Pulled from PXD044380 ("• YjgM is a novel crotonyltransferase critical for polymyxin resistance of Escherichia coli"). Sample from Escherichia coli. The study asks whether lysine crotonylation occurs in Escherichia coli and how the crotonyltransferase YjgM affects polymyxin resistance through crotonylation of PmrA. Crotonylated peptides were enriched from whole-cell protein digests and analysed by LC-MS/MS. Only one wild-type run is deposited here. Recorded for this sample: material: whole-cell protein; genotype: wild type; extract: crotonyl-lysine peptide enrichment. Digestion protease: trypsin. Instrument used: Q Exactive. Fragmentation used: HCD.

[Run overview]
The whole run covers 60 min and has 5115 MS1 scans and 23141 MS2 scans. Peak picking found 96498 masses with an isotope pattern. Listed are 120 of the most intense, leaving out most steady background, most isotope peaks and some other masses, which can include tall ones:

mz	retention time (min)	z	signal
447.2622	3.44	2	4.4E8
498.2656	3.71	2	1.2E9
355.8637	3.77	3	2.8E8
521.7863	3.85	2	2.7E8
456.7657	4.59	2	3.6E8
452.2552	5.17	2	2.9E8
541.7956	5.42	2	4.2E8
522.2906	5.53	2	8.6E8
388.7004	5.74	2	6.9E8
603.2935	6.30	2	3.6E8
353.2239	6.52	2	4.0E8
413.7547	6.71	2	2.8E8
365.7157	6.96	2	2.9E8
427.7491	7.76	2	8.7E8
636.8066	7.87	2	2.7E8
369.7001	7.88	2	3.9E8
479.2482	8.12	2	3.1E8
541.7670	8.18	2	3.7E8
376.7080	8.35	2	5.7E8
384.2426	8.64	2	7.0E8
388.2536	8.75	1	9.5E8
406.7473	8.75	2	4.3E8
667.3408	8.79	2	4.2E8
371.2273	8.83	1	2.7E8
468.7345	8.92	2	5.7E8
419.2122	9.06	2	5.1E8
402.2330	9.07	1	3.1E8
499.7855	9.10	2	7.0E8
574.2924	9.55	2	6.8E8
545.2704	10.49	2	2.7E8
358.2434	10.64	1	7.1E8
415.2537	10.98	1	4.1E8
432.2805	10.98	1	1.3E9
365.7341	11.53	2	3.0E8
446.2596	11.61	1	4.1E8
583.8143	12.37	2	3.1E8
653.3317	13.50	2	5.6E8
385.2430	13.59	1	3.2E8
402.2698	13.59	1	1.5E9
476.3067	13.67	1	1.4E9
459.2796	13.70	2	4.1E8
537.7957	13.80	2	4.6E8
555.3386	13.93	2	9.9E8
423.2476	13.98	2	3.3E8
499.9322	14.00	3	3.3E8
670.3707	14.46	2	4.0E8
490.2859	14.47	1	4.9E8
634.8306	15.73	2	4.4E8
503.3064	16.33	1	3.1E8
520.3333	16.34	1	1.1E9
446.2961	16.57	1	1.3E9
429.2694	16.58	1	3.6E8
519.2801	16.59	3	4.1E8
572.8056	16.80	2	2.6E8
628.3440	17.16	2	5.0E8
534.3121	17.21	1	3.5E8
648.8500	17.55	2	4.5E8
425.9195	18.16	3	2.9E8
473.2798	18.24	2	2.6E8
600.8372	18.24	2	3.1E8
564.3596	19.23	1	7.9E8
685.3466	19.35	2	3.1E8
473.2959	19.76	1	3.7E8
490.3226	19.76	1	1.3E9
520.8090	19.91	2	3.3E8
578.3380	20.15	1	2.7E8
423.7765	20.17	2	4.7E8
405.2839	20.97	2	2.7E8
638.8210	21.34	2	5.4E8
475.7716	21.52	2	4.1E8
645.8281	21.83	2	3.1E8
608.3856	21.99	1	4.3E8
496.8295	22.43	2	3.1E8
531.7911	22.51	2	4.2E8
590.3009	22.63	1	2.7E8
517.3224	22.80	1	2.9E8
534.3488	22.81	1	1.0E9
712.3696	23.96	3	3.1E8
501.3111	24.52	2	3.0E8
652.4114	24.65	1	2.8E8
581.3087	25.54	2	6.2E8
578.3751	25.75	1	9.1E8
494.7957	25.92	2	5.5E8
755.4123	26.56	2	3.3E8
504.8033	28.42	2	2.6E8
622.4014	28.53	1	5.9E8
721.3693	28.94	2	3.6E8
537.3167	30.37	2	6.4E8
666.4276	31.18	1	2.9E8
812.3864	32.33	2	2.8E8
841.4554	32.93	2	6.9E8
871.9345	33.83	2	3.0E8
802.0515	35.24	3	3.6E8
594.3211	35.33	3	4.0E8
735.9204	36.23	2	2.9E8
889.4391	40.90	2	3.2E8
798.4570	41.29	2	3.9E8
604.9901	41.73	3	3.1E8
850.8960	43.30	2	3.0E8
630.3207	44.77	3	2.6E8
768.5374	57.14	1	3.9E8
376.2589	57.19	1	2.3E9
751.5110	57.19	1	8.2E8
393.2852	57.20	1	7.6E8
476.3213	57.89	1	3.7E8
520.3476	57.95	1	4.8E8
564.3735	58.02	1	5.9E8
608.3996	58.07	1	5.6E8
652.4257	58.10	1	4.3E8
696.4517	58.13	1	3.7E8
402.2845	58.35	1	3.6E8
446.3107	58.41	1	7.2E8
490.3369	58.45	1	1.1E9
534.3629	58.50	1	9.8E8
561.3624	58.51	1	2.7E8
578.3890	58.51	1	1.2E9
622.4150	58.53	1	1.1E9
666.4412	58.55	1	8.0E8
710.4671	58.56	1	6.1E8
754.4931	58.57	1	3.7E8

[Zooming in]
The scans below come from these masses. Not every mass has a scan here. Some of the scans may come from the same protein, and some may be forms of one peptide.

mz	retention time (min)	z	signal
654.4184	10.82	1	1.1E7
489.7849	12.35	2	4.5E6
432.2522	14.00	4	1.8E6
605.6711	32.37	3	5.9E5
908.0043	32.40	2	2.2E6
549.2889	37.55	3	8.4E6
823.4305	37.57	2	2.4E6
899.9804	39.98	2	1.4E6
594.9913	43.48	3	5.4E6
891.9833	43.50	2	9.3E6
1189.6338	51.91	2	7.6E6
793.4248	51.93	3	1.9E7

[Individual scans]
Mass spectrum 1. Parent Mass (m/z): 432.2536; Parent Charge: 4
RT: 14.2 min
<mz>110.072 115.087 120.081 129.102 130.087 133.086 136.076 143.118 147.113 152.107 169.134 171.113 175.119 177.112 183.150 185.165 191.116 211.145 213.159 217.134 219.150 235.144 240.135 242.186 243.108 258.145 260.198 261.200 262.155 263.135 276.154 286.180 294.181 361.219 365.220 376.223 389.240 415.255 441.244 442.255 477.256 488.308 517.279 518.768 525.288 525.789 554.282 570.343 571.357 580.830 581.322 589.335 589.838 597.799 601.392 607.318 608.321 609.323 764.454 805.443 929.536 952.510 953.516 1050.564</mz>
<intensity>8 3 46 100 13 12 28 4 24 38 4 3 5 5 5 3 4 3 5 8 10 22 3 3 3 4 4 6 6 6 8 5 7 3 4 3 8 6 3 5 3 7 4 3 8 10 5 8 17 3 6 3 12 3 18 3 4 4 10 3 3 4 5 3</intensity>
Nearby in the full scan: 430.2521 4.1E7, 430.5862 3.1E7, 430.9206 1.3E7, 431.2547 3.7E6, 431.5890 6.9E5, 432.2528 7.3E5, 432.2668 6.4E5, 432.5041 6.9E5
Interpreted peaks: no assignments
Likeliest peptide: unknown

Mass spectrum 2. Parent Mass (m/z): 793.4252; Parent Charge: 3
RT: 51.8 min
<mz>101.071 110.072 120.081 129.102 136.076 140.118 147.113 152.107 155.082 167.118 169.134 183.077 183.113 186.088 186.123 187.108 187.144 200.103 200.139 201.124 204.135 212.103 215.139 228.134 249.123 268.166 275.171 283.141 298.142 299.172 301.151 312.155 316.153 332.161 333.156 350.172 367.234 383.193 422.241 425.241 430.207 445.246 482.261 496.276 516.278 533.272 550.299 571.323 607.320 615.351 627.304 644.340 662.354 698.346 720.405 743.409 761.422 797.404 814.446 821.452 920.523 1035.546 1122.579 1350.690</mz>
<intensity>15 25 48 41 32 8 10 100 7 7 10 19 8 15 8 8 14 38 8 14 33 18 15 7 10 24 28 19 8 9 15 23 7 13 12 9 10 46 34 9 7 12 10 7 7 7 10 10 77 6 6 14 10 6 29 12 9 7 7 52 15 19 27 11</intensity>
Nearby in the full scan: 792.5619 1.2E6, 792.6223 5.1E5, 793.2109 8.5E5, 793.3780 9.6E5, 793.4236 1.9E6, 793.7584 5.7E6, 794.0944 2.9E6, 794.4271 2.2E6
Interpreted peaks: 607.320 = y6, 821.452 = y8, 120.081 = F immonium, 383.193 = int(AK(+68.03)D), 129.102 = y1-H2O, 200.103 = b2, 422.241 = y4, 204.135 = y2, 720.405 = y7, 275.171 = y3, 1122.579 = y11, 268.166 = int(AK(+68.03)), 312.155 = int(K(+68.03)D), 1035.546 = y10, 183.077 = b2-NH3, 283.141 = b3-H2O, 215.139 = int(TL), 101.071 = Q immonium, 301.151 = b3, 186.088 = int(GQ), 920.523 = y9, 201.124 = int(LS), 187.144 = int(TL-CO), 644.340 = b6-H2O, 332.161 = int(TFT-H2O), 743.409 = b7-H2O, 333.156 = int(GQF), 1350.690 = y13, 662.354 = b6, 147.113 = y1, 482.261 = int(VAK(+68.03)D), 367.234 = int(VAK(+68.03)), 550.299 = y5, 249.123 = int(TF), 761.422 = b7, 350.172 = int(TFT), 425.241 = int(K(+68.03)DL), 299.172 = int(LGQ), 186.123 = y2-H2O, 187.108 = y2-NH3, 183.113 = int(LS-H2O), 298.142 = int(DLS-H2O), 316.153 = int(DLS), 814.446 = b8-H2O, 533.272 = y5-NH3, 430.207 = b4-H2O, 496.276 = int(AK(+68.03)DL)
Likeliest peptide: AQTFTLVAK(+68.03)DLSDVTLGQFAGK, probability 99%

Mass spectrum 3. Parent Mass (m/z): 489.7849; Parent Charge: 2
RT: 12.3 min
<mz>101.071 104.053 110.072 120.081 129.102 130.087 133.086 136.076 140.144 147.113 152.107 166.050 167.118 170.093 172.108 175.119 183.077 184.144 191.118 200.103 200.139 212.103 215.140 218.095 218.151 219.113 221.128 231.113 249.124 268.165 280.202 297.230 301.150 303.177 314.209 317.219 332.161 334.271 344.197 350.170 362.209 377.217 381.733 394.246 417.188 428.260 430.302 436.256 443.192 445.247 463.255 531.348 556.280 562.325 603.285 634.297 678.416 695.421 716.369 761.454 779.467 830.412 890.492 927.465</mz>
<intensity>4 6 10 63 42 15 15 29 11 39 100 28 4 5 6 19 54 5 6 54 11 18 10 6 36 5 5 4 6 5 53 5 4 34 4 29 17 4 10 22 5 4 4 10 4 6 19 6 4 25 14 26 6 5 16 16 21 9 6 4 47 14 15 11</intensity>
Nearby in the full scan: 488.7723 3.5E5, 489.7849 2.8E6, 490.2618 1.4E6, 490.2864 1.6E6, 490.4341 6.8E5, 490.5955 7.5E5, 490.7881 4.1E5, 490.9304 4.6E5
Against scan 2, the neutral mass is about 1399.70 Da lighter. Shared peaks include scan 2's b2, b3 and y1.
Interpreted peaks: 120.081 = F immonium, 200.103 = b2, 183.077 = b2-NH3, 779.467 = y7, 129.102 = y1-H2O, 147.113 = y1, 218.151 = y2, 317.219 = y3, 531.348 = y5, 350.170 = int(TFT), 678.416 = y6, 430.302 = y4, 332.161 = int(TFT-H2O), 130.087 = y1-NH3, 890.492 = y8-NH3, 463.255 = int(TFTL), 200.139 = y2-H2O, 344.197 = int(FTL-H2O), 172.108 = a2, 362.209 = int(FTL), 301.150 = b3, 314.209 = int(TLV), 101.071 = Q immonium, 761.454 = y7-H2O
Likeliest peptide: AQTFTLVAK, probability 99%

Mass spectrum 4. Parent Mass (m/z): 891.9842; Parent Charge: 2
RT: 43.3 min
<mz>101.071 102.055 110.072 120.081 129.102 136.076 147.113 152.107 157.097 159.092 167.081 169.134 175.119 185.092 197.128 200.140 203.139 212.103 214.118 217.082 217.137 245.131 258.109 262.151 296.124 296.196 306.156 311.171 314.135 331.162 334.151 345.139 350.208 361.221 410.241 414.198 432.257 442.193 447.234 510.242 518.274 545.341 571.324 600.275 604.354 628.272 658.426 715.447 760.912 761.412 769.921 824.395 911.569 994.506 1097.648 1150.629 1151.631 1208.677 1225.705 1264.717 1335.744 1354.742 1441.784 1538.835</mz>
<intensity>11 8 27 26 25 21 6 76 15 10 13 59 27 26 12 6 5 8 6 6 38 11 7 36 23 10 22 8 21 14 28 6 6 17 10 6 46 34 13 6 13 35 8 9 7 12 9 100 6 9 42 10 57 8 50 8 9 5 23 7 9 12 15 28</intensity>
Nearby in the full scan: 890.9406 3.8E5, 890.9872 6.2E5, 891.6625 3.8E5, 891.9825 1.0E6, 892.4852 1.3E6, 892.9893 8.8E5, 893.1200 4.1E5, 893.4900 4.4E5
Interpreted peaks: 715.447 = y7, 911.569 = y8, 1097.648 = y9, 432.257 = y4, 769.921 = y13^2, 217.137 = a2, 262.151 = y2, 545.341 = y5, 442.193 = int(PSEQ), 1538.835 = y13, 175.119 = y1, 185.092 = int(PS), 1225.705 = y10, 296.124 = int(PSE-H2O), 314.135 = int(PSE), 361.221 = y3, 157.097 = int(PS-CO), 1441.784 = y12, 167.081 = int(PS-H2O), 628.272 = int(PSEQW), 1354.742 = y11, 245.131 = b2, 101.071 = Q immonium, 824.395 = int(PSEQWK(+68.03)), 159.092 = W immonium, 658.426 = y6, 761.412 = b13^2, 102.055 = E immonium, 604.354 = y10-H2O^2, 258.109 = int(EQ), 345.139 = int(SEQ), 217.082 = int(SE), 760.912 = y13-H2O^2, 1208.677 = y10-NH3
Likeliest peptide: LMPSEQWK(+68.03)GIIAVSR, probability 99%

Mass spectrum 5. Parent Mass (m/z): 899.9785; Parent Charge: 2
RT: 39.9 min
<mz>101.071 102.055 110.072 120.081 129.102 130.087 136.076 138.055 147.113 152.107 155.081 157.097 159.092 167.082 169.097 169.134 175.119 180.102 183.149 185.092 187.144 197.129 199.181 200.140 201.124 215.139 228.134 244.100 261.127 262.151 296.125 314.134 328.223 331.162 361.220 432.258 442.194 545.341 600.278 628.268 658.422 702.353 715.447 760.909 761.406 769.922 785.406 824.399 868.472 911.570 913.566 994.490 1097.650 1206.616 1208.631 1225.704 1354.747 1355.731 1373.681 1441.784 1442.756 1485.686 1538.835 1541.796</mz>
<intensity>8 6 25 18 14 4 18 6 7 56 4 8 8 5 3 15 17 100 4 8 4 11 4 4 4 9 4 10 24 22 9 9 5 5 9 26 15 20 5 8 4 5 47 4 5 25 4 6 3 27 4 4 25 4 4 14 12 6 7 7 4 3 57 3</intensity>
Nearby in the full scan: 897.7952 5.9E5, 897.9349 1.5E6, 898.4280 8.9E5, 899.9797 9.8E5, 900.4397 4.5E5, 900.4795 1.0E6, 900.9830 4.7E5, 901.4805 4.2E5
Against scan 4, this peptide measures about 15.99 Da heavier. Shared peaks include that scan's y7, y8, y9, y10, y11, y12, y13 and y13^2. Moved by the same mass: scan 4's b2 to 261.127.
Interpreted peaks: 1538.835 = y13, 715.447 = y7, 911.570 = y8, 432.258 = y4, 769.922 = y13^2, 1097.650 = y9, 261.127 = b2, 262.151 = y2, 545.341 = y5, 175.119 = y1, 442.194 = int(PSEQ), 1225.704 = y10, 1354.747 = y11, 197.129 = b2-CH4SO, 296.125 = int(PSE-H2O), 361.220 = y3, 314.134 = int(PSE), 185.092 = int(PS), 101.071 = Q immonium, 159.092 = W immonium, 157.097 = int(PS-CO), 1441.784 = y12, 102.055 = E immonium, 824.399 = b7-CH4SO, 167.082 = int(PS-H2O), 761.406 = y13-NH3^2, 658.422 = y6
Likeliest peptide: LM(+15.99)PSEQWK(+68.03)GIIAVSR, probability 99%

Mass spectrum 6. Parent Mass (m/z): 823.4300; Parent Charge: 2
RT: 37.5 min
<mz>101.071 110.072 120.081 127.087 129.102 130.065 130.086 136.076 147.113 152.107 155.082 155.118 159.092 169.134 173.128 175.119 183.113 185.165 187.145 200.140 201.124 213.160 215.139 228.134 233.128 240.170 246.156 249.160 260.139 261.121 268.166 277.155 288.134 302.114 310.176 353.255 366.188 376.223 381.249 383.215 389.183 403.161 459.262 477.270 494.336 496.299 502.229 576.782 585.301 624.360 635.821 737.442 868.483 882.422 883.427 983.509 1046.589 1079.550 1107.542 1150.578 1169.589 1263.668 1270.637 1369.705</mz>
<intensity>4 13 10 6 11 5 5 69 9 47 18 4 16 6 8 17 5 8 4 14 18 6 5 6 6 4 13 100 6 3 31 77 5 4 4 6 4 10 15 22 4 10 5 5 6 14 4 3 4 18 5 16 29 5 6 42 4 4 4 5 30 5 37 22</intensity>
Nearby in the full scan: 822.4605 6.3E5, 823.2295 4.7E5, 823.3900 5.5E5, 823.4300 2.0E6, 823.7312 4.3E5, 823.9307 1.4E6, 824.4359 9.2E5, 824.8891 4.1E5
Interpreted peaks: 249.160 = a2, 277.155 = b2, 136.076 = Y immonium, 983.509 = y8, 1270.637 = y10, 1169.589 = y9, 868.483 = y7, 383.215 = y3, 1369.705 = y11, 624.360 = y5, 201.124 = int(VT), 175.119 = y1, 737.442 = y6, 159.092 = W immonium, 496.299 = y4, 246.156 = y2, 110.072 = H immonium, 376.223 = b3, 403.161 = int(TWD), 173.128 = int(VT-CO), 185.165 = int(IV-CO), 213.160 = int(IV), 260.139 = int(TW-CO), 635.821 = y10^2, 183.113 = int(VT-H2O), 288.134 = int(TW), 459.262 = b4-H2O, 477.270 = b4, 585.301 = y9^2, 366.188 = y3-NH3, 101.071 = Q immonium, 302.114 = int(WD), 502.229 = int(VTWD), 576.782 = y9-NH3^2
Likeliest peptide: YIVTWDMLQIHAR, probability 99%

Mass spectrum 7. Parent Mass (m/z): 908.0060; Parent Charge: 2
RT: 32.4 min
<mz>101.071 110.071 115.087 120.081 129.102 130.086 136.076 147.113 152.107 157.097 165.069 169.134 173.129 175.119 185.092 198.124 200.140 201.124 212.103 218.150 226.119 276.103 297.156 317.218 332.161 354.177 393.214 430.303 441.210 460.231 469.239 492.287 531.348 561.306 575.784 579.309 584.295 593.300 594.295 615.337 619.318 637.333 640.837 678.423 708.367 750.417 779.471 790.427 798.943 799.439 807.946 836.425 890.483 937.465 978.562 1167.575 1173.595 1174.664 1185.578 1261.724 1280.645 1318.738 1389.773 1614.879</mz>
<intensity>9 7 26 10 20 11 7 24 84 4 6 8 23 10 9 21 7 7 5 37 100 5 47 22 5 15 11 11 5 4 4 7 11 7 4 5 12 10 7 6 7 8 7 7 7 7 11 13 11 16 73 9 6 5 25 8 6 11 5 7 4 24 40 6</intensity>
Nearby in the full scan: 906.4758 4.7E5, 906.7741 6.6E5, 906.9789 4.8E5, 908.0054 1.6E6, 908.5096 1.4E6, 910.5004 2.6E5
Compared with scan 3, this peptide measures about 836.44 Da heavier. Shared peaks include scan 3's y1, y2, y3, y4, y5, y6 and y7.
Interpreted peaks: 226.119 = int(PQ), 807.946 = y15^2, 297.156 = int(PQA), 1389.773 = y13, 218.150 = y2, 978.562 = y9, 1318.738 = y12, 147.113 = y1, 173.129 = a2, 317.218 = y3, 198.124 = int(PQ-CO), 129.102 = y1-H2O, 799.439 = b15^2, 354.177 = int(PQAG), 790.427 = b15-H2O^2, 430.303 = y4, 531.348 = y5, 130.086 = y1-NH3, 779.471 = y7, 798.943 = y15-H2O^2, 120.081 = F immonium, 101.071 = Q immonium, 637.333 = int(PQAGSK(+68.03)), 1261.724 = y11, 750.417 = y14-H2O^2, 678.423 = y6, 200.140 = y2-H2O, 201.124 = b2, 1614.879 = y15, 441.210 = int(PQAGS)
Likeliest peptide: SIPQAGSK(+68.03)AQTFTLVAK, probability 90%

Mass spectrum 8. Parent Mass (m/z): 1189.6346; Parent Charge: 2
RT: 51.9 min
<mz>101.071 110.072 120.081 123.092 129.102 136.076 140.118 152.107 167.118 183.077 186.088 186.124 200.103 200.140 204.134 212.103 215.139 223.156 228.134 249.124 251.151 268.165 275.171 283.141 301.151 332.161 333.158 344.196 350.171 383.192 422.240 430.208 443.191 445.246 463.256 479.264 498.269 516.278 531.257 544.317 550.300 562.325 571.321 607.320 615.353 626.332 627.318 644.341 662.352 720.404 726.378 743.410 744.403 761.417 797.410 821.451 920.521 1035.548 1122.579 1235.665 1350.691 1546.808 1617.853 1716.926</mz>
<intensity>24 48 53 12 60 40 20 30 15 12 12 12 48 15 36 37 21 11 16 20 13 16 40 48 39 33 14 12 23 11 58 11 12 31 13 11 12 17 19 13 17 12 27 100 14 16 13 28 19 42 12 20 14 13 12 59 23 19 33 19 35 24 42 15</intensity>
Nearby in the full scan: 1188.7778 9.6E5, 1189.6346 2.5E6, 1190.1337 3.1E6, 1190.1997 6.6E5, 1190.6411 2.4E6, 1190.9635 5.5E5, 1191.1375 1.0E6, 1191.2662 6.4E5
Same neutral mass as scan 2, at another charge and at about the same time. The peaks in common include scan 2's y5, y6, y7, y8, y9, y10, y11 and y13.
Interpreted peaks: 607.320 = y6, 129.102 = y1-H2O, 821.451 = y8, 422.240 = y4, 120.081 = F immonium, 200.103 = b2, 283.141 = b3-H2O, 720.404 = y7, 1617.853 = y15, 275.171 = y3, 301.151 = b3, 204.134 = y2, 1350.691 = y13, 1122.579 = y11, 332.161 = int(TFT-H2O), 644.341 = b6-H2O, 101.071 = Q immonium, 1546.808 = y14, 350.171 = int(TFT), 920.521 = y9, 215.139 = int(TL), 743.410 = b7-H2O, 249.124 = int(TF), 1235.665 = y12, 1035.548 = y10, 531.257 = b5-H2O, 662.352 = b6, 550.300 = y5, 268.165 = int(AK(+68.03)), 1716.926 = y16, 333.158 = int(GQF), 761.417 = b7, 463.256 = int(TFTL), 186.088 = int(GQ), 183.077 = b2-NH3, 186.124 = y2-H2O, 430.208 = b4-H2O, 383.192 = int(AK(+68.03)D)
Likeliest peptide: AQTFTLVAK(+68.03)DLSDVTLGQFAGK, probability 99%

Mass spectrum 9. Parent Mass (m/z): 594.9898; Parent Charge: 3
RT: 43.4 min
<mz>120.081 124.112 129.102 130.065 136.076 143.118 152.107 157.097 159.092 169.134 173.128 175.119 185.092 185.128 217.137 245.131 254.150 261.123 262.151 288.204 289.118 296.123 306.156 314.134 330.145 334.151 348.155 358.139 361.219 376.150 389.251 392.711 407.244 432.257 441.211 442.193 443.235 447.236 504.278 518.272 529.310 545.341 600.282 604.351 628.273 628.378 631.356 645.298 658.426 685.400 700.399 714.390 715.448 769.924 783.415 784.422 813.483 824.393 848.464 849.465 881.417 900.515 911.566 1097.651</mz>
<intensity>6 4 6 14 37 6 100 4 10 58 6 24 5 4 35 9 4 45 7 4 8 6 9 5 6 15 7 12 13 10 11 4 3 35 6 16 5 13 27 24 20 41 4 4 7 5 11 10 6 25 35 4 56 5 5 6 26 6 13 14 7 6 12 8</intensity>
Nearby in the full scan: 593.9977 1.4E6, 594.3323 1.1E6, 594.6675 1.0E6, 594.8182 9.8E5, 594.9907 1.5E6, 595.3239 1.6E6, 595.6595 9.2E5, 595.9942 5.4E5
Same neutral mass as scan 4, at another charge and at about the same time. The peaks in common include that scan's y3, y4, y5, y6, y7, y8, y9 and y13^2.
Interpreted peaks: 715.448 = y7, 545.341 = y5, 217.137 = a2, 432.257 = y4, 175.119 = y1, 442.193 = int(PSEQ), 361.219 = y3, 911.566 = y8, 159.092 = W immonium, 245.131 = b2, 1097.651 = y9, 628.273 = int(PSEQW), 262.151 = y2, 296.123 = int(PSE-H2O), 658.426 = y6, 824.393 = int(PSEQWK(+68.03)), 314.134 = int(PSE), 769.924 = y13^2, 604.351 = y10-H2O^2
Likeliest peptide: LMPSEQWK(+68.03)GIIAVSR, probability 99%

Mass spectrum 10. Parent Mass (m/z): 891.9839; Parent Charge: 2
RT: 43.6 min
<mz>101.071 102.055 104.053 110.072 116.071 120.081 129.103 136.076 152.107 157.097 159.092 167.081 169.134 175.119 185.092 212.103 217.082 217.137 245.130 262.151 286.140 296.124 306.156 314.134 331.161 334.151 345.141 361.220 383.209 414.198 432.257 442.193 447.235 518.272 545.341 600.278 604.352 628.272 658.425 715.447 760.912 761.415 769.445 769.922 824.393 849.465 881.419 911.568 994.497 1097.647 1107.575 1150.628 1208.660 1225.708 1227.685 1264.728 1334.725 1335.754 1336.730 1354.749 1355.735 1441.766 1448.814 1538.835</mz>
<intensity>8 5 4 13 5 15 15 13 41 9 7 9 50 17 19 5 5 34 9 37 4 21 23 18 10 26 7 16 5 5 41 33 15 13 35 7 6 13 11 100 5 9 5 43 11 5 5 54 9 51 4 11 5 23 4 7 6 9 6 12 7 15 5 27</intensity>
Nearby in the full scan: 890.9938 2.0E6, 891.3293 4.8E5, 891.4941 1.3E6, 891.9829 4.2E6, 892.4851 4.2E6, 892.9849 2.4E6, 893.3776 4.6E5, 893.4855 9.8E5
The same precursor as scan 4 and at about the same time. Recurring here: scan 4's y6, y7, y8, y9, y10, y11, y13 and y13^2.
Interpreted peaks: 715.447 = y7, 911.568 = y8, 1097.647 = y9, 769.922 = y13^2, 432.257 = y4, 262.151 = y2, 545.341 = y5, 217.137 = a2, 442.193 = int(PSEQ), 1538.835 = y13, 1225.708 = y10, 296.124 = int(PSE-H2O), 185.092 = int(PS), 314.134 = int(PSE), 175.119 = y1, 361.220 = y3, 628.272 = int(PSEQW), 1354.749 = y11, 824.393 = int(PSEQWK(+68.03)), 658.425 = y6, 761.415 = b13^2, 167.081 = int(PS-H2O), 157.097 = int(PS-CO), 245.130 = b2, 101.071 = Q immonium, 159.092 = W immonium, 345.141 = int(SEQ), 1336.730 = y11-H2O, 604.352 = y10-H2O^2, 217.082 = int(SE), 760.912 = y13-H2O^2, 383.209 = int(WK(+68.03)), 102.055 = E immonium, 104.053 = M immonium
Likeliest peptide: LMPSEQWK(+68.03)GIIAVSR, probability 99%

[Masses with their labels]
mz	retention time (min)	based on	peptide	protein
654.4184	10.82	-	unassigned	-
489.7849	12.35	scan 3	AQTFTLVAK	tpx
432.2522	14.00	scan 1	unassigned	-
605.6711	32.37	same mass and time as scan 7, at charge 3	SIPQAGSK(+68.03)AQTFTLVAK	tpx
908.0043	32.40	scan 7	SIPQAGSK(+68.03)AQTFTLVAK	tpx
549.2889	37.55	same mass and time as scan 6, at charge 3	YIVTWDMLQIHAR	gpt
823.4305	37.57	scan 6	YIVTWDMLQIHAR	gpt
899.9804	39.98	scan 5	LM(+15.99)PSEQWK(+68.03)GIIAVSR	gpt
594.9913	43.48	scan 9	LMPSEQWK(+68.03)GIIAVSR	gpt
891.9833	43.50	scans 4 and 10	LMPSEQWK(+68.03)GIIAVSR	gpt
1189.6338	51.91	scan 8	AQTFTLVAK(+68.03)DLSDVTLGQFAGK	tpx
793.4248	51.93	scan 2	AQTFTLVAK(+68.03)DLSDVTLGQFAGK	tpx

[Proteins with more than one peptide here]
- Scans 2, 3, 7 and 8: 3 peptides of Thiol peroxidase (tpx, P0A864). These scans cover residues 17-46 of its 168 residues.
- Scans 4, 5, 6, 9 and 10: 2 peptides of Xanthine-guanine phosphoribosyltransferase (gpt, P0A9M6). These scans cover residues 5-17 and 23-37 of its 152 residues.